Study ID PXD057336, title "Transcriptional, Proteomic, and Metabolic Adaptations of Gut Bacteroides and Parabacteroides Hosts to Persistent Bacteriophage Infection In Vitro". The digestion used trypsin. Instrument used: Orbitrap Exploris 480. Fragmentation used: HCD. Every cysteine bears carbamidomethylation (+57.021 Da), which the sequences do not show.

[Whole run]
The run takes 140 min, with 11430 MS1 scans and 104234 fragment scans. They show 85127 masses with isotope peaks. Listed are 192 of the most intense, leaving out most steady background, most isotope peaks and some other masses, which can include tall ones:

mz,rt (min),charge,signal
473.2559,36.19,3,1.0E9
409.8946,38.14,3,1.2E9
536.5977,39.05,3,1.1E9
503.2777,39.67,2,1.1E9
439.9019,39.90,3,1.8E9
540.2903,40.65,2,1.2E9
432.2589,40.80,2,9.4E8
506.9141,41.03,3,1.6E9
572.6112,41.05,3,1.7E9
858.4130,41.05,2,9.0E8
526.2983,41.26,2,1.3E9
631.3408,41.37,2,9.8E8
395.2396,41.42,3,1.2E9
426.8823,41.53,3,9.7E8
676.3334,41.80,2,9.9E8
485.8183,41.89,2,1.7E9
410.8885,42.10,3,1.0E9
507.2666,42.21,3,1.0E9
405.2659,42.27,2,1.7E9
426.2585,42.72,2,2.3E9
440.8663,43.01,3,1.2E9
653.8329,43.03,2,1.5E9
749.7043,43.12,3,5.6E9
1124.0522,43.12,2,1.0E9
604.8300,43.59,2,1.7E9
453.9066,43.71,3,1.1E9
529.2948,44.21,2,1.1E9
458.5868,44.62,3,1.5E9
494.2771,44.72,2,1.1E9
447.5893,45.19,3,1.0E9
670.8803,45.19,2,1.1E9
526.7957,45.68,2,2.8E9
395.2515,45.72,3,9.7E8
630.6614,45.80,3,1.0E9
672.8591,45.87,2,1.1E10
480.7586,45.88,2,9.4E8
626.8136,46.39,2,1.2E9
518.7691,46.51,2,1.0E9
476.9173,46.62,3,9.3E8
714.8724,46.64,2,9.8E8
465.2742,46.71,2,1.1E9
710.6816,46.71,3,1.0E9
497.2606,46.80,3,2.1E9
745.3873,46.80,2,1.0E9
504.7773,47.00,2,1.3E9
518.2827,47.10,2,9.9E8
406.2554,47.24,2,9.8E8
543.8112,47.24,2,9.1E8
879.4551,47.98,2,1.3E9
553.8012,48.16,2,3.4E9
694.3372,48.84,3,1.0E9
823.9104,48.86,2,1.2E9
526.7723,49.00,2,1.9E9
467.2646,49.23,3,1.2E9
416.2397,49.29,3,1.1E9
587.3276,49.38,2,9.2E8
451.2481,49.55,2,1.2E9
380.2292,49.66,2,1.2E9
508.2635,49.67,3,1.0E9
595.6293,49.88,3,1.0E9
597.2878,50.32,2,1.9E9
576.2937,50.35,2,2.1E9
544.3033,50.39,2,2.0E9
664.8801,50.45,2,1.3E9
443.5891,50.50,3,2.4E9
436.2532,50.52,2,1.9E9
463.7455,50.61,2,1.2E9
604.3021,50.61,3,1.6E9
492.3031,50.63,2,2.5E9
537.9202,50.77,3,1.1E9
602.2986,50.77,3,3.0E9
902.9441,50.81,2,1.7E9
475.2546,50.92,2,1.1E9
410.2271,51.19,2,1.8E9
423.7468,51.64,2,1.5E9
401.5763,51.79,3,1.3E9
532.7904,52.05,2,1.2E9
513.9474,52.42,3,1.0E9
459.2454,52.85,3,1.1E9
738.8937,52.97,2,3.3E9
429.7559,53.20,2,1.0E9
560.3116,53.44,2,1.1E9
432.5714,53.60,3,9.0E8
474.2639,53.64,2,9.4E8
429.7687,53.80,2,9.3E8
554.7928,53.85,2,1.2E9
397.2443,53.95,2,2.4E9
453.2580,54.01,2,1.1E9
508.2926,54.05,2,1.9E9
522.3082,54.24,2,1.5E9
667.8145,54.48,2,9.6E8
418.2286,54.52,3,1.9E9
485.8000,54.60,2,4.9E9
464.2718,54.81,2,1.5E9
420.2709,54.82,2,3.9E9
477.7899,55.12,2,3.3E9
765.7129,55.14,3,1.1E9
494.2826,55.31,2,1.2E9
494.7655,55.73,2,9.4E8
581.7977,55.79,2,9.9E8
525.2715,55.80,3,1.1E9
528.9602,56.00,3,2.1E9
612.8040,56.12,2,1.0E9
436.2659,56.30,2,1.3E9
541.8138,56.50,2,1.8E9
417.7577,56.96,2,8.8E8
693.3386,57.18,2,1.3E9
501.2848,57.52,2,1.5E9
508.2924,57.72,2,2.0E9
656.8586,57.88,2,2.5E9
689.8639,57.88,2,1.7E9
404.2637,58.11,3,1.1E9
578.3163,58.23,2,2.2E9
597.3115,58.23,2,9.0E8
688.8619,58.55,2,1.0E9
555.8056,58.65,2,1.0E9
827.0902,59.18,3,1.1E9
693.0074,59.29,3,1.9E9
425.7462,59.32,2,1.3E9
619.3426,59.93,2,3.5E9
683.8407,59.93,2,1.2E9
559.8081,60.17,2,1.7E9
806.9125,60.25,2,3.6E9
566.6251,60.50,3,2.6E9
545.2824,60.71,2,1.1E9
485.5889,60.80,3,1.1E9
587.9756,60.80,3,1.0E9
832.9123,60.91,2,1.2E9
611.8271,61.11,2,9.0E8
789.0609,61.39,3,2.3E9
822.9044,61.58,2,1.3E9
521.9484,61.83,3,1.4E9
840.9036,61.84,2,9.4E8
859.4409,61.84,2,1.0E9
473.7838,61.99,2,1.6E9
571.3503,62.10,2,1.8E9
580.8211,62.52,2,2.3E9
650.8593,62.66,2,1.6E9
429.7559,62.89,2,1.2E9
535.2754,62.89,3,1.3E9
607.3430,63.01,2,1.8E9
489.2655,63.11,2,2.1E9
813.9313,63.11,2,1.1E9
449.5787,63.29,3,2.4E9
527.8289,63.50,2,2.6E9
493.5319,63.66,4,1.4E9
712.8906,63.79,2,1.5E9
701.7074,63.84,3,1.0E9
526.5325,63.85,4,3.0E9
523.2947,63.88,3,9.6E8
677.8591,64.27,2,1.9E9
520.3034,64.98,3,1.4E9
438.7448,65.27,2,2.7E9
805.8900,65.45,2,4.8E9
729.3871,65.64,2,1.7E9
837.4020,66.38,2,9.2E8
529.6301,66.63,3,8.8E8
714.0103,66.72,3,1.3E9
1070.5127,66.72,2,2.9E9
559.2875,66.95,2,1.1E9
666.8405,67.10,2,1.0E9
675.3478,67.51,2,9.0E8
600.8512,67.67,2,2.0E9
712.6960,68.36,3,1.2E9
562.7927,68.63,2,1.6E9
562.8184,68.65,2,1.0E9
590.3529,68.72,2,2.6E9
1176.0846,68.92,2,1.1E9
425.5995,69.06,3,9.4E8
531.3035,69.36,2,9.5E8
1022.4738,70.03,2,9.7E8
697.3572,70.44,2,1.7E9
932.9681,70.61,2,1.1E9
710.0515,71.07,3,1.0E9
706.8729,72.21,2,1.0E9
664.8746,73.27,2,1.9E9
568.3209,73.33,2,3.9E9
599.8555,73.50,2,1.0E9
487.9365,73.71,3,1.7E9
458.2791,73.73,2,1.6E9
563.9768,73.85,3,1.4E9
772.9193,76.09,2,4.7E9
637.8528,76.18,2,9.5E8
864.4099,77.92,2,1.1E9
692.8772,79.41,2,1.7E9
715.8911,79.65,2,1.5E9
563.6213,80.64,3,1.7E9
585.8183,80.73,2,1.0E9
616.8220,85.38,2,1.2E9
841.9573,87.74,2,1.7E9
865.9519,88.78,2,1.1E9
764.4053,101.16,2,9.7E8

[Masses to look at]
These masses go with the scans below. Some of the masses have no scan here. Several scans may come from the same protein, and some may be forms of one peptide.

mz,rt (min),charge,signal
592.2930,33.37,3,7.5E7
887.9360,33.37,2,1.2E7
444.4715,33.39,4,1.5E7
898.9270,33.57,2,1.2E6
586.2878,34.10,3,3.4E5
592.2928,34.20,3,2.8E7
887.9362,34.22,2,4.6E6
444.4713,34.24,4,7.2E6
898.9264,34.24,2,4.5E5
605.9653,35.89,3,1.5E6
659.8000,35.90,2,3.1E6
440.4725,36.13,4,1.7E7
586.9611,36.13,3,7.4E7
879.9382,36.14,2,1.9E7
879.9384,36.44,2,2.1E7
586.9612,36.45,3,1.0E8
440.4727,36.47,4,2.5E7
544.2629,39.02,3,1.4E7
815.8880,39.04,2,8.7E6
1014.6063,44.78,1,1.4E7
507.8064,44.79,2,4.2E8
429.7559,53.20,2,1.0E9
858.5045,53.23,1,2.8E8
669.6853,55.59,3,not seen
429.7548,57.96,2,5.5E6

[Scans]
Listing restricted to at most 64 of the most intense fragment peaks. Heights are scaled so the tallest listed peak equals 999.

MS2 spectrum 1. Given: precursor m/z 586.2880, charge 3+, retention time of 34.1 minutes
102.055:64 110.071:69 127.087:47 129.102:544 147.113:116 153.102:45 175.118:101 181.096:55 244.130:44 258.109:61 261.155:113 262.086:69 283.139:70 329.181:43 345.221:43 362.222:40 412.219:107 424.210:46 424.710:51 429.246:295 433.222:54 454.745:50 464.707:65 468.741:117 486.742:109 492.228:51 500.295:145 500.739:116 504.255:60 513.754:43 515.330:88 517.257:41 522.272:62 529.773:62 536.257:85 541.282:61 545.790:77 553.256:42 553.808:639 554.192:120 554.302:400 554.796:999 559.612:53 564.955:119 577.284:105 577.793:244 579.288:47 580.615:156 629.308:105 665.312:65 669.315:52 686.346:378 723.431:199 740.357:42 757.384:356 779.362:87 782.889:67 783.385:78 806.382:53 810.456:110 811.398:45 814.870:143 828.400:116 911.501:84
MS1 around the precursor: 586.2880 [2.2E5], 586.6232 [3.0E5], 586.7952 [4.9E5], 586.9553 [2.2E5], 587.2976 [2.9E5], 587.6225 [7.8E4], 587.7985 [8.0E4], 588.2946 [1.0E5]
Fragment ions: {"y1+ +K": 147.113, "y2+ +N": 261.155, "y4+ +PA": 429.246, "y7+ +GEA": 686.346, "y8+ +A": 757.384, "y15++": 779.362, "b3+ +KAE": 329.181, "b9++": 500.739, "b10++ +A": 536.257, "y1-H2O+": 129.102, "y2-NH3+": 244.130, "y4-NH3+": 412.219, "y7-NH3+": 669.315, "y8-NH3+": 740.357, "y9-NH3+": 811.398, "b9-NH3++": 492.228, "precursor-CH4SO+++": 564.955, "precursor-NH3+++": 580.615, "internal AGE": 258.109, "internal PAN": 283.139, "imm E": 102.055}
Call: KAEKVD(-18.01)M(+15.99)EAAGEAPANK 0.55; else KAEKVDM(+15.99)E(-18.01)AAGEAPANK 0.30; else something unlisted 0.15
The fragments leave the site open.
Source protein: a variant or close relative of Small ribosomal subunit protein uS2 (rpsB, Q8A0Z4, Bacteroides thetaiotaomicron)

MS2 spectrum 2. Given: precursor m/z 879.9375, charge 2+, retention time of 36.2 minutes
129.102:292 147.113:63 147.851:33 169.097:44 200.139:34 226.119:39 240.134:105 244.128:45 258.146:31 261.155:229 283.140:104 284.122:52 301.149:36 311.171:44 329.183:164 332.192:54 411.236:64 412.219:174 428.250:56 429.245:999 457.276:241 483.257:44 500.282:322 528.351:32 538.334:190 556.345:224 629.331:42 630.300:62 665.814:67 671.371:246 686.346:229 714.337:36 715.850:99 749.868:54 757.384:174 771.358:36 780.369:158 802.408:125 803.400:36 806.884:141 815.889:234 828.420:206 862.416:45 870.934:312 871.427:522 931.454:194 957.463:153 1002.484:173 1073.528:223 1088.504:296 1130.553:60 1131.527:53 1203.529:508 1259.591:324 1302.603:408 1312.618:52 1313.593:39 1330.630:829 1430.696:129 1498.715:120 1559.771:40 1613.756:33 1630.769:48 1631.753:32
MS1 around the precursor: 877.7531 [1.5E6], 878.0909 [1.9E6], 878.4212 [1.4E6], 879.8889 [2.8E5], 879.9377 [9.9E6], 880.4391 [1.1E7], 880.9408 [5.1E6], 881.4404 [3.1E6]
Fragment ions: {"y1+ +K": 147.113, "y2+ +N": 261.155, "y3+ +A": 332.192, "y4+ +P": 429.245, "y5+ +A": 500.282, "y7+ +GE": 686.346, "y8+ +A": 757.384, "y9+ +A": 828.420, "y10+ +E": 957.463, "y11+ +M": 1088.504, "y12+ +D": 1203.529, "y13+ +V": 1302.603, "y14+ +K": 1430.696, "y14++": 715.850, "y15++ +E": 780.369, "y16+ +A": 1630.769, "y16++": 815.889, "b2+ +KA": 200.139, "b3+ +E": 329.183, "b4+ +K": 457.276, "b5+ +V": 556.345, "b6+ +D": 671.371, "b7+ +M": 802.408, "b8+ +E": 931.454, "b9+ +A": 1002.484, "b10+ +A": 1073.528, "b11+ +G": 1130.553, "b12+ +E": 1259.591, "b12++": 630.300, "b13+ +A": 1330.630, "b13++": 665.814, "b15+ +PA": 1498.715, "b15++": 749.868, "b16++ +N": 806.884, "y1-H2O+": 129.102, "y2-NH3+": 244.128, "y4-H2O+": 411.236, "y4-NH3+": 412.219, "y5-NH3+": 483.257, "y15-H2O++": 771.358, "y16-NH3+": 1613.756, "b3-H2O+": 311.171, "b5-H2O+": 538.334, "b13-H2O+": 1312.618, "b13-NH3+": 1313.593, "a5+": 528.351, "precursor-H2O++": 870.934, "precursor-NH3++": 871.427, "internal AP": 169.097, "internal APA": 240.134, "internal EK": 258.146, "internal PAN": 283.140, "internal AEKV": 428.250}
Call: KAEKVDMEAAGEAPANK 0.99
Source protein: a variant or close relative of Small ribosomal subunit protein uS2 (rpsB, Q8A0Z4, Bacteroides thetaiotaomicron)

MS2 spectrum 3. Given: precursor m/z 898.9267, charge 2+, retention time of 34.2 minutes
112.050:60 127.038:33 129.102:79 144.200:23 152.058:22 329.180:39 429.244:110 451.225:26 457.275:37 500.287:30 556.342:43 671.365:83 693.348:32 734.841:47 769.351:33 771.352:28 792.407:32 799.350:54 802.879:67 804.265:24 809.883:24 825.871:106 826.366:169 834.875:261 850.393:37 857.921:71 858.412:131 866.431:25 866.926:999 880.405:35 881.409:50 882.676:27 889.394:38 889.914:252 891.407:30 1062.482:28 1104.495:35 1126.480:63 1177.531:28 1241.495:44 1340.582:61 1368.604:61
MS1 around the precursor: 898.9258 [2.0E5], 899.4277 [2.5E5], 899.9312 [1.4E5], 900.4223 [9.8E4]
Compared with scan 2, the neutral mass is about 37.98 Da heavier. Recurring here: scan 2's b3+, b4+, b5+, b6+, y4+ and y5+. Moved by the same mass, divided by the ion's charge: that scan's b13+ to 1368.604, b16++ to 825.871, y11+ to 1126.480, y12+ to 1241.495, y13+ to 1340.582.
Fragment ions: {"y4+": 429.244, "y5+ +A": 500.287, "y9+": 850.393, "y11+ +M(+15.99)E": 1126.480, "y12+ +D": 1241.495, "y13+ +V": 1340.582, "y14++ +K": 734.841, "y15++ +E": 799.350, "y16++ +A": 834.875, "b3+ +KAE": 329.180, "b4+ +K": 457.275, "b5+ +V": 556.342, "b6+ +D": 671.365, "b13+": 1368.604, "b16++ +PAN": 825.871, "y1-H2O+": 129.102, "y11-CH4SO+": 1062.482, "y16-CH4SO++": 802.879, "y16-NH3++": 826.366, "precursor-CH4SO++": 866.926, "precursor-H2O++": 889.914}
Call: KAEKVDM(+15.99)EAAGEAPANK and a sodium ion in place of a proton (+21.982 Da), position not fixed by the fragments 0.90
Source protein: a variant or close relative of Small ribosomal subunit protein uS2 (rpsB, Q8A0Z4, Bacteroides thetaiotaomicron)

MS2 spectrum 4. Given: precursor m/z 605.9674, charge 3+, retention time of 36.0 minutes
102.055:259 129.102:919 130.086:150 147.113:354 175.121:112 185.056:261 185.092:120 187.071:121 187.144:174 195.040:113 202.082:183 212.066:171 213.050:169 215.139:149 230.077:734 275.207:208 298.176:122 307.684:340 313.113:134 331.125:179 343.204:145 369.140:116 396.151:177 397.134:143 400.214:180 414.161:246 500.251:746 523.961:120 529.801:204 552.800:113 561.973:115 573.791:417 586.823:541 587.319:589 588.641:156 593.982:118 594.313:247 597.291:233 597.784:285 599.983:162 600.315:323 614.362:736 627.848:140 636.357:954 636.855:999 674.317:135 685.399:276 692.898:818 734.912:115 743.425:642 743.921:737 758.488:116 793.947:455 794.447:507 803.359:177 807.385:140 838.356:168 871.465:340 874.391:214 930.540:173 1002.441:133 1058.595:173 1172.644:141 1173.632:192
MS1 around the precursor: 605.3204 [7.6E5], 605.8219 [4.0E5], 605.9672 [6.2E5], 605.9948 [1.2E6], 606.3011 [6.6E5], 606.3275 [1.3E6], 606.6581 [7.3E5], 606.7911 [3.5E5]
Fragment ions: {"y1+ +K": 147.113, "y6+": 614.362, "y6++": 307.684, "y7+ +A": 685.399, "y7++": 343.204, "y9+ +GE": 871.465, "b6+": 674.317, "b7+ +E": 803.359, "b8+ +A": 874.391, "y1-H2O+": 129.102, "y1-NH3+": 130.086, "imm E": 102.055}
Call: AEKVDMEAAGEAPANKGK 0.90
Source protein: a variant or close relative of Small ribosomal subunit protein uS2 (rpsB, Q8A0Z4, Bacteroides thetaiotaomicron)

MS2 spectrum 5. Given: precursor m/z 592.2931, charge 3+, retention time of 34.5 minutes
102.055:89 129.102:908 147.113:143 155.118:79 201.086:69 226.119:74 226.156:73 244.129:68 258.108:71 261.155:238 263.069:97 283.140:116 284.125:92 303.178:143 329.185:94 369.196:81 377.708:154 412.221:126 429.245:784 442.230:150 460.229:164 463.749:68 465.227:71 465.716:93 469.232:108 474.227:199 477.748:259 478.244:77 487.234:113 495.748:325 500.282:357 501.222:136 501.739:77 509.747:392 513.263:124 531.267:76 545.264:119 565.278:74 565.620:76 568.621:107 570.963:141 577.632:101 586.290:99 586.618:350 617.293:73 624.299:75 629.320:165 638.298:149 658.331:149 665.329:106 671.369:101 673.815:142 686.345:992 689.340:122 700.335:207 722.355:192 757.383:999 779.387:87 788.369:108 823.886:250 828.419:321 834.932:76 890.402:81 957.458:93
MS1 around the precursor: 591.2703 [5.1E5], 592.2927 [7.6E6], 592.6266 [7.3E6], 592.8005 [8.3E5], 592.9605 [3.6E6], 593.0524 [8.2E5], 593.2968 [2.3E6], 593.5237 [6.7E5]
Relative to scan 2, this peptide measures about 16.00 Da heavier. Recurring here: scan 2's y1+, y2+, y4+, y5+, y7+, y8+, y9+ and y10+. Moved by the same mass, divided by the ion's charge: that scan's b12++ to 638.298, b13++ to 673.815, y15++ to 788.369, y16++ to 823.886.
Fragment ions: {"y1+ +K": 147.113, "y2+ +N": 261.155, "y4+ +PA": 429.245, "y5+ +A": 500.282, "y6+ +E": 629.320, "y7+ +G": 686.345, "y8+ +A": 757.383, "y9+ +A": 828.419, "y10+ +E": 957.458, "y15++": 788.369, "y16++ +A": 823.886, "b3+ +KAE": 329.185, "b6+ +KVD": 671.369, "b8++ +M(+15.99)E": 474.227, "b9++ +A": 509.747, "b10++ +A": 545.264, "b12++ +GE": 638.298, "b13++ +A": 673.815, "y1-H2O+": 129.102, "y2-NH3+": 244.129, "y4-NH3+": 412.221, "b8-H2O++": 465.227, "b8-NH3++": 465.716, "precursor-CH4SO+++": 570.963, "precursor-H2O+++": 586.290, "precursor-NH3+++": 586.618, "internal AE": 201.086, "internal AGE": 258.108, "internal DM(+15.99)": 263.069, "internal PAN": 283.140, "imm E": 102.055}
Call: KAEKVDM(+15.99)EAAGEAPANK 0.99
Source protein: a variant or close relative of Small ribosomal subunit protein uS2 (rpsB, Q8A0Z4, Bacteroides thetaiotaomicron)

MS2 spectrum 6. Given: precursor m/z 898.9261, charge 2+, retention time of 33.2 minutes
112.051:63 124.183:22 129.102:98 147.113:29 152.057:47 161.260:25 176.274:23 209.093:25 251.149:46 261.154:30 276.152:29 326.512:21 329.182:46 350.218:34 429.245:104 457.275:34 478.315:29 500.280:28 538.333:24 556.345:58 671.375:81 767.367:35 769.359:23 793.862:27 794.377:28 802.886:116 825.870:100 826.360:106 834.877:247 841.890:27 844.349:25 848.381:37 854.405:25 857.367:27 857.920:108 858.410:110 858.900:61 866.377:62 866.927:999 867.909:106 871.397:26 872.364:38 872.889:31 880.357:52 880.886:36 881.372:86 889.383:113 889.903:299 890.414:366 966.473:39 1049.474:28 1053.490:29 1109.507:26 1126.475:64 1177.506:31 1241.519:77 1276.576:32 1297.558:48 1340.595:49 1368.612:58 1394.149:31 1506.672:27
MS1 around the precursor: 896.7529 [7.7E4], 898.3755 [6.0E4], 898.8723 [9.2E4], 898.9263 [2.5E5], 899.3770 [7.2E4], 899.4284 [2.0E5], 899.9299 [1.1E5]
The same precursor as scan 3. A modification may sit on another residue here, which would move the fragments between the two sites. Shared peaks include that scan's b13+, b16++, y4+, y5+, y11+, y12+, y13+ and y16++.
Fragment ions: {"y1+ +K": 147.113, "y2+ +N": 261.154, "y4+ +PA": 429.245, "y5+ +A": 500.280, "y11+": 1126.475, "y12+ +D": 1241.519, "y13+ +V": 1340.595, "y16++ +AEK": 834.877, "b3+ +KAE": 329.182, "b4+ +K": 457.275, "b5+ +V": 556.345, "b6+ +D": 671.375, "b12+": 1297.558, "b13+ +A": 1368.612, "b16++ +PAN": 825.870, "y1-H2O+": 129.102, "y12-CH4SO+": 1177.506, "y13-CH4SO+": 1276.576, "y16-NH3++": 826.360, "b5-H2O+": 538.333, "precursor-CH4SO++": 866.927, "precursor-NH3++": 890.414}
Call: KAEKVDM(+15.99)EAAGEAPANK plus a sodium ion in place of a proton (+21.982 Da), site not determined 0.90
Source protein: a variant or close relative of Small ribosomal subunit protein uS2 (rpsB, Q8A0Z4, Bacteroides thetaiotaomicron)

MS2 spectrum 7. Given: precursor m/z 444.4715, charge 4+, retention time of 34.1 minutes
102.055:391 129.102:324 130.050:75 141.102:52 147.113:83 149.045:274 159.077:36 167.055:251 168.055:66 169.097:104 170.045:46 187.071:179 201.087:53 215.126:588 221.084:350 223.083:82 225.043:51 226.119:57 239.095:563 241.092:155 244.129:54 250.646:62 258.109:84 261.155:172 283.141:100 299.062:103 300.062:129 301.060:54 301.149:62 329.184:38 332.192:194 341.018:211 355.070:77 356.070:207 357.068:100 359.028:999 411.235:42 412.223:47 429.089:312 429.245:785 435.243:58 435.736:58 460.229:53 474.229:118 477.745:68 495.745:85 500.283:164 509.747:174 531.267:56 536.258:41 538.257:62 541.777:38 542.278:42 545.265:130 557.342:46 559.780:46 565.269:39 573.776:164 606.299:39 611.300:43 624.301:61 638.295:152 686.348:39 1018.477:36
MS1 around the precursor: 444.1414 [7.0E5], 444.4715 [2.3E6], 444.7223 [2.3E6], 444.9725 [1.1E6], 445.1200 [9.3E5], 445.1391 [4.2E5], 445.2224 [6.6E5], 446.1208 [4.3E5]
The same neutral mass as scan 5, in a different charge state and at about the same time. The peaks in common include that scan's b9++, b10++, b12++, y1+, y2+, y4+, y5+ and y7+.
Fragment ions: {"y1+ +K": 147.113, "y2+ +N": 261.155, "y3+ +A": 332.192, "y4+ +P": 429.245, "y4++": 215.126, "y5+ +A": 500.283, "y5++": 250.646, "y7+ +GE": 686.348, "b3+ +KAE": 329.184, "b8++": 474.229, "b9+ +A": 1018.477, "b9++": 509.747, "b10++ +A": 545.265, "b11++ +G": 573.776, "b12++ +E": 638.295, "y1-H2O+": 129.102, "y2-NH3+": 244.129, "y4-H2O+": 411.235, "y4-NH3+": 412.223, "b10-H2O++": 536.258, "internal AGE": 258.109, "internal PAN": 283.141, "imm E": 102.055}
Call: KAEKVDM(+15.99)EAAGEAPANK 0.99
Source protein: a variant or close relative of Small ribosomal subunit protein uS2 (rpsB, Q8A0Z4, Bacteroides thetaiotaomicron)

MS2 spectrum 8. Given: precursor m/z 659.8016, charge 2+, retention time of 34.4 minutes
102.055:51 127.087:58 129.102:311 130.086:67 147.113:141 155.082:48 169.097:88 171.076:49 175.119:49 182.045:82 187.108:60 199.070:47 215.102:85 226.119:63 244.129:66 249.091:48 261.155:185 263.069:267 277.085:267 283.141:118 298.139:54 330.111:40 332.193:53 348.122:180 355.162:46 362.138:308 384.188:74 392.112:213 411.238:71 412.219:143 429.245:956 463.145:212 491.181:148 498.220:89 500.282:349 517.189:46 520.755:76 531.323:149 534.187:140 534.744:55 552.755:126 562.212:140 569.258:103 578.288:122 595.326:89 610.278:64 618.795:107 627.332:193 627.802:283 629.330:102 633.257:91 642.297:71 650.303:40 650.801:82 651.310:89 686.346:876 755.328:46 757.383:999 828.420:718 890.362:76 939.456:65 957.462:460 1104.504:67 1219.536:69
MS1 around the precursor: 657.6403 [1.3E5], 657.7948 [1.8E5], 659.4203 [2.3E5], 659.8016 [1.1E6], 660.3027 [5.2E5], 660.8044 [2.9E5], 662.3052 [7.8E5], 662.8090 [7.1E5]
Against scan 7, this peptide measures about 456.27 Da lighter. Shared peaks include scan 7's y1+, y2+, y3+, y4+, y5+ and y7+. Moved by the same mass: that scan's b9+ to 562.212 (b5+ here).
Fragment ions: {"y1+ +K": 147.113, "y2+ +N": 261.155, "y3+ +A": 332.193, "y4+ +P": 429.245, "y5+ +A": 500.282, "y6+ +E": 629.330, "y7+ +G": 686.346, "y8+ +A": 757.383, "y9+ +A": 828.420, "y10+ +E": 957.462, "y11+ +M(+15.99)": 1104.504, "y11++": 552.755, "y12+ +D": 1219.536, "b2+ +VD": 215.102, "b3+ +M(+15.99)": 362.138, "b4+ +E": 491.181, "b5+ +A": 562.212, "b6+ +A": 633.257, "b9+ +GEA": 890.362, "y1-H2O+": 129.102, "y1-NH3+": 130.086, "y2-NH3+": 244.129, "y4-H2O+": 411.238, "y4-NH3+": 412.219, "y10-H2O+": 939.456, "y11-CH4SO++": 520.755, "b3-CH4SO+": 298.139, "b5-CH4SO+": 498.220, "b6-CH4SO+": 569.258, "a2+": 187.108, "precursor-CH4SO++": 627.802, "precursor-H2O++": 650.801, "internal AP": 169.097, "internal M(+15.99)E-CO": 249.091, "internal DM(+15.99)": 263.069, "internal M(+15.99)E": 277.085, "internal PAN": 283.141, "internal M(+15.99)EA-H2O": 330.111, "internal M(+15.99)EA": 348.122, "internal GEAP": 355.162, "internal DM(+15.99)E": 392.112, "internal DM(+15.99)EA": 463.145, "imm E": 102.055}
Call: VDM(+15.99)EAAGEAPANK 0.99
Source protein: a variant or close relative of Small ribosomal subunit protein uS2 (rpsB, Q8A0Z4, Bacteroides thetaiotaomicron)

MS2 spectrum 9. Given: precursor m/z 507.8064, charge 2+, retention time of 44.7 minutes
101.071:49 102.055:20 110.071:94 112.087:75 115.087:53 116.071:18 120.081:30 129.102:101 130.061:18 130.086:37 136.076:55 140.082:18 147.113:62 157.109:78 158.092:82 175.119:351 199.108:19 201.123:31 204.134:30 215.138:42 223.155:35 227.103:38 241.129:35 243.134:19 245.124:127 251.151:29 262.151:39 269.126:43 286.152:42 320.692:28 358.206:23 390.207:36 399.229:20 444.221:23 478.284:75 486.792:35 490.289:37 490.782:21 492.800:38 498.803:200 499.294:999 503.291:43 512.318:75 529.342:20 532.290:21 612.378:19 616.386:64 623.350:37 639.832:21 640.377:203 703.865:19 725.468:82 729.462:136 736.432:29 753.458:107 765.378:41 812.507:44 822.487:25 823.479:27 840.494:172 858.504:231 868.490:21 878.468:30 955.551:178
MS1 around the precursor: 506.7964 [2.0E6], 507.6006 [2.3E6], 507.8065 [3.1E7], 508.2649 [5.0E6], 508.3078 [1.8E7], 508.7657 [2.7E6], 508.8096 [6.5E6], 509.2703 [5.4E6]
Fragment ions: {"y1+ +R": 175.119, "y2+ +S": 262.151, "y4+ +QI": 503.291, "y6+ +IL": 729.462, "y7+ +E": 858.504, "b2+ +RE": 286.152, "b4+ +IL": 512.318, "b5+ +Q": 640.377, "b5++": 320.692, "b6+ +I": 753.458, "b7+ +S": 840.494, "y1-H2O+": 157.109, "y1-NH3+": 158.092, "y2-NH3+": 245.124, "y3-NH3+": 358.206, "b2-NH3+": 269.126, "b5-NH3+": 623.350, "b6-NH3+": 736.432, "b7-H2O+": 822.487, "a5+": 612.378, "a6+": 725.468, "precursor-H2O++": 498.803, "precursor-NH3++": 499.294, "internal IS": 201.123, "internal EI-CO": 215.138, "internal EI": 243.134, "imm Q": 101.071, "imm E": 102.055, "imm R-NH3": 112.087}
Call: REILQISR 0.99
Source protein: a variant or close relative of Small ribosomal subunit protein uS2 (rpsB, Q8A0Z4, Bacteroides thetaiotaomicron)

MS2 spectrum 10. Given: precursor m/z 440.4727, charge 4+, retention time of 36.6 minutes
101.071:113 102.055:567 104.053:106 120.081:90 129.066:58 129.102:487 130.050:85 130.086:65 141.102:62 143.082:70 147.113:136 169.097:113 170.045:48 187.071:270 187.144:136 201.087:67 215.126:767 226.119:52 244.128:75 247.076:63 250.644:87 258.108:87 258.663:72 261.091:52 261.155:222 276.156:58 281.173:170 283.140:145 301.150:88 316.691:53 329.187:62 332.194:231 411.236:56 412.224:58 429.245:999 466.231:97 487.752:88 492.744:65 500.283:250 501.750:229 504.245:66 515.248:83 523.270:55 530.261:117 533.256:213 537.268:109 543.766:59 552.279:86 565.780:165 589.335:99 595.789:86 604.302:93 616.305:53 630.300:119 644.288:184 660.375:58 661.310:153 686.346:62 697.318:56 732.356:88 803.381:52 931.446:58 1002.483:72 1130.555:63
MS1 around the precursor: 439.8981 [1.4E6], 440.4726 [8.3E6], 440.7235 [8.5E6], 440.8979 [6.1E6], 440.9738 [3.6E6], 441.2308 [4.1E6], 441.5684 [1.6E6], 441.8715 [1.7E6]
The same neutral mass as scan 2, in a different charge state and at about the same time. Recurring here: scan 2's b11+, b12++, y1+, y2+, y3+, y4+, y5+ and y7+.
Fragment ions: {"y1+ +K": 147.113, "y2+ +N": 261.155, "y3+ +A": 332.194, "y4+ +P": 429.245, "y4++": 215.126, "y5+ +A": 500.283, "y5++": 250.644, "y7+ +GE": 686.346, "b8+": 931.446, "b8++": 466.231, "b9+ +A": 1002.483, "b9++": 501.750, "b10++ +A": 537.268, "b11+ +G": 1130.555, "b11++": 565.780, "b12++ +E": 630.300, "y1-H2O+": 129.102, "y1-NH3+": 130.086, "y2-NH3+": 244.128, "y4-H2O+": 411.236, "b9-H2O++": 492.744, "internal AG-CO": 101.071, "internal AG": 129.066, "internal AP-CO": 141.102, "internal AA": 143.082, "internal AP": 169.097, "internal GE": 187.071, "internal AE": 201.087, "internal DM": 247.076, "internal AGE": 258.108, "internal ME": 261.091, "internal PAN": 283.140, "imm E": 102.055, "imm M": 104.053}
Call: KAEKVDMEAAGEAPANK 0.99
Source protein: a variant or close relative of Small ribosomal subunit protein uS2 (rpsB, Q8A0Z4, Bacteroides thetaiotaomicron)

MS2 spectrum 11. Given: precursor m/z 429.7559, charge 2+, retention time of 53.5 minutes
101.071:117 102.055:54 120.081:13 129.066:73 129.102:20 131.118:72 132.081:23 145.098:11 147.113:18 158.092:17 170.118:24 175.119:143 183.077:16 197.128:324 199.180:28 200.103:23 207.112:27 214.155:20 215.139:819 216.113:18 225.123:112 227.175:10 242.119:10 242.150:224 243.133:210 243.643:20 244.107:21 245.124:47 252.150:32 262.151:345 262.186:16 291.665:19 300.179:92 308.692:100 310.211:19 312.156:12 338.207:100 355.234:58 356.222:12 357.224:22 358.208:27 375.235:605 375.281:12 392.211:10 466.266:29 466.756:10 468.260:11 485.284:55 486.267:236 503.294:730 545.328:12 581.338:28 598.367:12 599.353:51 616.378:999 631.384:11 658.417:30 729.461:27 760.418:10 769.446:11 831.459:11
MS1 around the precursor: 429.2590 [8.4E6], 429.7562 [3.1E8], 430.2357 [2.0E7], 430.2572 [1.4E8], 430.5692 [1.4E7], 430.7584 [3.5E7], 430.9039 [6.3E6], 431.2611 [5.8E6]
Compared with scan 9, the neutral mass is about 156.10 Da lighter. Shared peaks include scan 9's y1+, y2+, y4+ and y6+. Moved by the same mass: scan 9's b4+ to 356.222 (b3+ here).
Fragment ions: {"y1+ +R": 175.119, "y2+ +S": 262.151, "y3+ +I": 375.235, "y4+ +Q": 503.294, "y4++": 252.150, "y5+ +L": 616.378, "y5++": 308.692, "y6+ +I": 729.461, "b2+ +EI": 243.133, "b3+ +L": 356.222, "y1-NH3+": 158.092, "y2-NH3+": 245.124, "y3-H2O+": 357.224, "y3-NH3+": 358.208, "y4-H2O+": 485.284, "y4-NH3+": 486.267, "y5-H2O+": 598.367, "y5-NH3+": 599.353, "y5-NH3++": 300.179, "b2-H2O+": 225.123, "b3-H2O+": 338.207, "b4-H2O+": 466.266, "a1+": 102.055, "a2+": 215.139, "internal IL-CO": 199.180, "internal LQ-CO": 214.155, "internal IL": 227.175, "internal LQ": 242.150, "internal ILQ": 355.234, "imm Q": 101.071}
Call: EILQISR 0.95
Source protein: a variant or close relative of Small ribosomal subunit protein uS2 (rpsB, Q8A0Z4, Bacteroides thetaiotaomicron)

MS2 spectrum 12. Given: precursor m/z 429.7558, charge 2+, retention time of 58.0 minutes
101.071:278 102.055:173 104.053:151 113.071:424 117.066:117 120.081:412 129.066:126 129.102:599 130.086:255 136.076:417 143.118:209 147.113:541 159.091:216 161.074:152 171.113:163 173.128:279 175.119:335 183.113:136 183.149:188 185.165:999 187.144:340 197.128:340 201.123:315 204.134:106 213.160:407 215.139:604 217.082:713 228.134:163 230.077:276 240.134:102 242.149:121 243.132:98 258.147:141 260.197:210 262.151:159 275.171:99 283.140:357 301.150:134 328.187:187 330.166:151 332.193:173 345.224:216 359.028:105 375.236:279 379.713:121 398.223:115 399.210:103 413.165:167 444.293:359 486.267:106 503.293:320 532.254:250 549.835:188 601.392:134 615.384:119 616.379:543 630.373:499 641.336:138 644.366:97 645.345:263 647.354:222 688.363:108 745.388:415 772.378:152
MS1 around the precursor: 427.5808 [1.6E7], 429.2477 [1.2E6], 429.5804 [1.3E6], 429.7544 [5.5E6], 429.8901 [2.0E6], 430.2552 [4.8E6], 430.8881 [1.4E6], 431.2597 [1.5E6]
The same precursor as scan 11, but 4 min later. Shared peaks include that scan's b2+, y1+, y2+, y3+, y4+ and y5+.
Fragment ions: {"y1+ +R": 175.119, "y2+ +S": 262.151, "y3+ +I": 375.236, "y4+ +Q": 503.293, "y5+ +L": 616.379, "b2+ +EI": 243.132, "y4-NH3+": 486.267, "a1+": 102.055, "a2+": 215.139, "imm Q": 101.071}
Call: EILQISR 0.75; else something unlisted 0.25
Source protein: a variant or close relative of Small ribosomal subunit protein uS2 (rpsB, Q8A0Z4, Bacteroides thetaiotaomicron), if the peptide is right

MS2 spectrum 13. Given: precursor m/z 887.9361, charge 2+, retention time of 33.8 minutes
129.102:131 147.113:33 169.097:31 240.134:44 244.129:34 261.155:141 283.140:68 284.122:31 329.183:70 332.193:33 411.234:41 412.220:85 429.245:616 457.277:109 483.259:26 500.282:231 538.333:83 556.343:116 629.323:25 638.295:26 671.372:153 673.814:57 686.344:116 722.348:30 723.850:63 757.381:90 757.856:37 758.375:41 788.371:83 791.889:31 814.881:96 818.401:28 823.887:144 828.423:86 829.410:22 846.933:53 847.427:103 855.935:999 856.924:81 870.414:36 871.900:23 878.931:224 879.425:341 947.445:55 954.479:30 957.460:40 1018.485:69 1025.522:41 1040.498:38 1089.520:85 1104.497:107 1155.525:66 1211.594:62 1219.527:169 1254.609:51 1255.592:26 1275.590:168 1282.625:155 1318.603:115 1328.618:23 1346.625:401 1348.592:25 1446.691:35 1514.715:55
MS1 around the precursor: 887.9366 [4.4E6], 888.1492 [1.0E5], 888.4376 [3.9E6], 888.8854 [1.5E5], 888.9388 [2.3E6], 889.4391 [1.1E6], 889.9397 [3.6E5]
Same neutral mass as scan 5, in a different charge state. Shared peaks include scan 5's y5+, y6+, y7+, y8+, y9+, y10+, y15++ and y16++.
Fragment ions: {"y1+ +K": 147.113, "y2+ +N": 261.155, "y3+ +A": 332.193, "y4+ +P": 429.245, "y5+ +A": 500.282, "y6+ +E": 629.323, "y7+ +G": 686.344, "y8+ +A": 757.381, "y9+ +A": 828.423, "y10+ +E": 957.460, "y11+ +M(+15.99)": 1104.497, "y12+ +D": 1219.527, "y13+ +V": 1318.603, "y14+ +K": 1446.691, "y14++": 723.850, "y15++ +E": 788.371, "y16++ +A": 823.887, "b3+ +KAE": 329.183, "b4+ +K": 457.277, "b5+ +V": 556.343, "b6+ +D": 671.372, "b7+ +M(+15.99)": 818.401, "b8+ +E": 947.445, "b9+ +A": 1018.485, "b10+ +A": 1089.520, "b12+ +GE": 1275.590, "b12++": 638.295, "b13+ +A": 1346.625, "b13++": 673.814, "b14++ +P": 722.348, "b15+ +A": 1514.715, "b15++": 757.856, "b16++ +N": 814.881, "y1-H2O+": 129.102, "y2-NH3+": 244.129, "y4-H2O+": 411.234, "y4-NH3+": 412.220, "y5-NH3+": 483.259, "y11-CH4SO+": 1040.498, "y12-CH4SO+": 1155.525, "y16-CH4SO++": 791.889, "b5-H2O+": 538.333, "b10-CH4SO+": 1025.522, "b12-CH4SO+": 1211.594, "b13-CH4SO+": 1282.625, "b13-H2O+": 1328.618, "precursor-CH4SO++": 855.935, "precursor-H2O++": 878.931, "precursor-NH3++": 879.425, "internal AP": 169.097, "internal APA": 240.134, "internal PAN": 283.140}
Call: KAEKVDM(+15.99)EAAGEAPANK 0.99
Source protein: a variant or close relative of Small ribosomal subunit protein uS2 (rpsB, Q8A0Z4, Bacteroides thetaiotaomicron)

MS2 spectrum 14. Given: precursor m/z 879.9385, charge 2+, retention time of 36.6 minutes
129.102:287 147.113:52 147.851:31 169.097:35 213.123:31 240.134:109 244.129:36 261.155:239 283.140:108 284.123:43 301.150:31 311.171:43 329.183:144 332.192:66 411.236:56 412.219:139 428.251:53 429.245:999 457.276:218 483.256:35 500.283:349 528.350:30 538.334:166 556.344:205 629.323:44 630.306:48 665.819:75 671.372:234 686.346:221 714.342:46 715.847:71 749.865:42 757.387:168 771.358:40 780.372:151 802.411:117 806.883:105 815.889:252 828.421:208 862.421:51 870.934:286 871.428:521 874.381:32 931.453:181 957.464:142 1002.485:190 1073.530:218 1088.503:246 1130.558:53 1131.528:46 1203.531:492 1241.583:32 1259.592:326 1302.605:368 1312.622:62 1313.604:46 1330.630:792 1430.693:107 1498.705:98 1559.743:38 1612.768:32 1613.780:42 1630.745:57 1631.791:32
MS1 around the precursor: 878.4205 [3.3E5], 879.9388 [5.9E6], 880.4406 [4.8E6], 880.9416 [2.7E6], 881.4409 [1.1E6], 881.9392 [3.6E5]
The same neutral mass as scan 10, in a different charge state and at about the same time. The peaks in common include that scan's b11+, b12++, y1+, y2+, y3+, y4+, y5+ and y7+.
Fragment ions: {"y1+ +K": 147.113, "y2+ +N": 261.155, "y3+ +A": 332.192, "y4+ +P": 429.245, "y5+ +A": 500.283, "y6+ +E": 629.323, "y7+ +G": 686.346, "y8+ +A": 757.387, "y9+ +A": 828.421, "y10+ +E": 957.464, "y11+ +M": 1088.503, "y12+ +D": 1203.531, "y13+ +V": 1302.605, "y14+ +K": 1430.693, "y14++": 715.847, "y15+ +E": 1559.743, "y15++": 780.372, "y16++ +A": 815.889, "b3+ +KAE": 329.183, "b4+ +K": 457.276, "b5+ +V": 556.344, "b6+ +D": 671.372, "b7+ +M": 802.411, "b8+ +E": 931.453, "b9+ +A": 1002.485, "b10+ +A": 1073.530, "b11+ +G": 1130.558, "b12+ +E": 1259.592, "b12++": 630.306, "b13+ +A": 1330.630, "b13++": 665.819, "b14++ +P": 714.342, "b15+ +A": 1498.705, "b15++": 749.865, "b16+ +N": 1612.768, "b16++": 806.883, "y1-H2O+": 129.102, "y2-NH3+": 244.129, "y4-H2O+": 411.236, "y4-NH3+": 412.219, "y5-NH3+": 483.256, "y15-H2O++": 771.358, "b3-H2O+": 311.171, "b5-H2O+": 538.334, "b12-H2O+": 1241.583, "b13-H2O+": 1312.622, "b13-NH3+": 1313.604, "a5+": 528.350, "precursor-H2O++": 870.934, "precursor-NH3++": 871.428, "internal AP": 169.097, "internal APA": 240.134, "internal PAN": 283.140, "internal AEKV": 428.251, "b16+ 13C": 1613.780}
Call: KAEKVDMEAAGEAPANK 0.99
Source protein: a variant or close relative of Small ribosomal subunit protein uS2 (rpsB, Q8A0Z4, Bacteroides thetaiotaomicron)

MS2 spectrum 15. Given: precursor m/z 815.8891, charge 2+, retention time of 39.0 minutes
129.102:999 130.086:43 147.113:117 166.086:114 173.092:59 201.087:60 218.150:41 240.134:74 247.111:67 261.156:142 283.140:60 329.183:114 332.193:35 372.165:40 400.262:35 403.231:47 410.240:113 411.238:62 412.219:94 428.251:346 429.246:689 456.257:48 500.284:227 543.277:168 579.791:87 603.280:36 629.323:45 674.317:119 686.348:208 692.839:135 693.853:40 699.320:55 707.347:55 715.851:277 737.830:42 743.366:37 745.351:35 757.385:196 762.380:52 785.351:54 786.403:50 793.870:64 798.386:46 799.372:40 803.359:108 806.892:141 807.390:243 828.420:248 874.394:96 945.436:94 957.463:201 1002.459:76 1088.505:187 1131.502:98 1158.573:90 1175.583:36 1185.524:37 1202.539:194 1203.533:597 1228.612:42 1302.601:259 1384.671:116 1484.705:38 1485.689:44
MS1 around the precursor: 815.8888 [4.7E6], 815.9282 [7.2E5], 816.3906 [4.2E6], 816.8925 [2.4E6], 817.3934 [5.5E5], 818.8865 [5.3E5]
Relative to scan 2, the neutral mass is about 128.10 Da lighter. Recurring here: scan 2's y7+, y8+, y9+, y10+, y11+, y12+, y13+ and y14++. Moved by the same mass: that scan's b3+ to 201.087 (b2+ here), b4+ to 329.183 (b3+ here), b5+ to 428.251 (b4+ here), b6+ to 543.277 (b5+ here), b7+ to 674.317 (b6+ here).
Fragment ions: {"y1+ +K": 147.113, "y2+ +N": 261.156, "y3+ +A": 332.193, "y4+ +P": 429.246, "y5+ +A": 500.284, "y6+ +E": 629.323, "y7+ +G": 686.348, "y8+ +A": 757.385, "y9+ +A": 828.420, "y10+ +E": 957.463, "y11+ +M": 1088.505, "y12+ +D": 1203.533, "y13+ +V": 1302.601, "y14++ +K": 715.851, "b2+ +AE": 201.087, "b3+ +K": 329.183, "b4+ +V": 428.251, "b5+ +D": 543.277, "b6+ +M": 674.317, "b7+ +E": 803.359, "b8+ +A": 874.394, "b9+ +A": 945.436, "b10+ +G": 1002.459, "b11+ +E": 1131.502, "b12+ +A": 1202.539, "y1-H2O+": 129.102, "y1-NH3+": 130.086, "y4-H2O+": 411.238, "y4-NH3+": 412.219, "b4-H2O+": 410.240, "b7-H2O+": 785.351, "a2+": 173.092, "precursor-H2O++": 806.892, "internal APA": 240.134, "internal PAN": 283.140, "precursor-H2O++ 13C": 807.390}
Call: AEKVDMEAAGEAPANK 0.99
Source protein: a variant or close relative of Small ribosomal subunit protein uS2 (rpsB, Q8A0Z4, Bacteroides thetaiotaomicron)
Probably co-isolated: ARLDKSDEEAINAAK, charge 2, m/z 815.92; its peaks: y2+ 218.150, y4+ 403.231, b4+ 456.257, y11+ 1175.583, b11+ 1228.612

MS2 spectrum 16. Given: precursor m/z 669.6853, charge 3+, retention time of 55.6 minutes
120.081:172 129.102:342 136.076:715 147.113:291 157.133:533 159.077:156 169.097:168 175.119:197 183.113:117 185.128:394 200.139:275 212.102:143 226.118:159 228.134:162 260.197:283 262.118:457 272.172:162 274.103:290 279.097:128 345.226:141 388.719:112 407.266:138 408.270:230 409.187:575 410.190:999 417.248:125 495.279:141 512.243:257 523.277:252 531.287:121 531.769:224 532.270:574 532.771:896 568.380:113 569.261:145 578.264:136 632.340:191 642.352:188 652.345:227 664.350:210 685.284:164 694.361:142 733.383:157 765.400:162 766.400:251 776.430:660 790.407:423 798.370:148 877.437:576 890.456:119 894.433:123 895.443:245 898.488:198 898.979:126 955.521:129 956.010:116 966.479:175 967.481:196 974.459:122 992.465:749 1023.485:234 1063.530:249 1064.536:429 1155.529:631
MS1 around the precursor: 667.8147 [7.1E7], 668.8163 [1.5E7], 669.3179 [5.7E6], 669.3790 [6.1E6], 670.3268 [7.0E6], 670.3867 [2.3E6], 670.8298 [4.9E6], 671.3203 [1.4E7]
Fragment ions: {"y1+ +R": 175.119, "y3+ +IE": 417.248, "y6+ +PYV": 776.430, "y6++": 388.719, "b2+ +QV": 228.134, "a2+": 200.139, "imm Y": 136.076}
Call: QVVADKAASVNM(+15.99)PYVIER picked at isotope +1 0.45; else something unlisted 0.55
Source protein: a variant or close relative of Small ribosomal subunit protein uS2 (rpsB, Q8A0Z4, Bacteroides thetaiotaomicron), if the peptide is right

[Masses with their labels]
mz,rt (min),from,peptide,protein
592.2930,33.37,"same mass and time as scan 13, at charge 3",KAEKVDM(+15.99)EAAGEAPANK,a variant or close relative of rpsB
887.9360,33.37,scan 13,KAEKVDM(+15.99)EAAGEAPANK,a variant or close relative of rpsB
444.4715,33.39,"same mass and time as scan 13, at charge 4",KAEKVDM(+15.99)EAAGEAPANK,a variant or close relative of rpsB
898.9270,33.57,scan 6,"KAEKVDM(+15.99)EAAGEAPANK and a sodium ion in place of a proton (+21.982 Da), position not fixed by the fragments",a variant or close relative of rpsB
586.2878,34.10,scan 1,KAEKVD(-18.01)M(+15.99)EAAGEAPANK (site uncertain),a variant or close relative of rpsB
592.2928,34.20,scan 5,KAEKVDM(+15.99)EAAGEAPANK,a variant or close relative of rpsB
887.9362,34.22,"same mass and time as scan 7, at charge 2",KAEKVDM(+15.99)EAAGEAPANK,a variant or close relative of rpsB
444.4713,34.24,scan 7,KAEKVDM(+15.99)EAAGEAPANK,a variant or close relative of rpsB
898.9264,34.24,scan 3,"KAEKVDM(+15.99)EAAGEAPANK and a sodium ion in place of a proton (+21.982 Da), position not fixed by the fragments",a variant or close relative of rpsB
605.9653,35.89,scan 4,AEKVDMEAAGEAPANKGK,a variant or close relative of rpsB
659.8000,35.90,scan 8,VDM(+15.99)EAAGEAPANK,a variant or close relative of rpsB
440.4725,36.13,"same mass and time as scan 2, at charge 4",KAEKVDMEAAGEAPANK,a variant or close relative of rpsB
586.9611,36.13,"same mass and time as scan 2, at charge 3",KAEKVDMEAAGEAPANK,a variant or close relative of rpsB
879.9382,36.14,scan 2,KAEKVDMEAAGEAPANK,a variant or close relative of rpsB
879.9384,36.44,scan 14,KAEKVDMEAAGEAPANK,a variant or close relative of rpsB
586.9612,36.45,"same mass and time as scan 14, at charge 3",KAEKVDMEAAGEAPANK,a variant or close relative of rpsB
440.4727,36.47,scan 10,KAEKVDMEAAGEAPANK,a variant or close relative of rpsB
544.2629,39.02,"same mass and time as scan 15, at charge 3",AEKVDMEAAGEAPANK,a variant or close relative of rpsB
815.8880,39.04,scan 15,AEKVDMEAAGEAPANK,a variant or close relative of rpsB
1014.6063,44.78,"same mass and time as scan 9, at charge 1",REILQISR,a variant or close relative of rpsB
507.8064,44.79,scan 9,REILQISR,a variant or close relative of rpsB
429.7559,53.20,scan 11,EILQISR,a variant or close relative of rpsB
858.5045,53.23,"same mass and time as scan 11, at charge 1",EILQISR,a variant or close relative of rpsB
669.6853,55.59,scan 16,QVVADKAASVNM(+15.99)PYVIER picked at isotope +1 (only a guess),"a variant or close relative of rpsB, if the peptide is right"
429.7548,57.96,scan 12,EILQISR (uncertain),"a variant or close relative of rpsB, if the peptide is right"

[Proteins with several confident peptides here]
- Scans 1, 2, 3, 4, 5, 6, 7, 8, 9, 10, 11, 13, 14 and 15: 6 peptides of Small ribosomal subunit protein uS2 (rpsB, Q8A0Z4, Bacteroides thetaiotaomicron) or of its close relatives. Scans 12 and 16 may belong here too.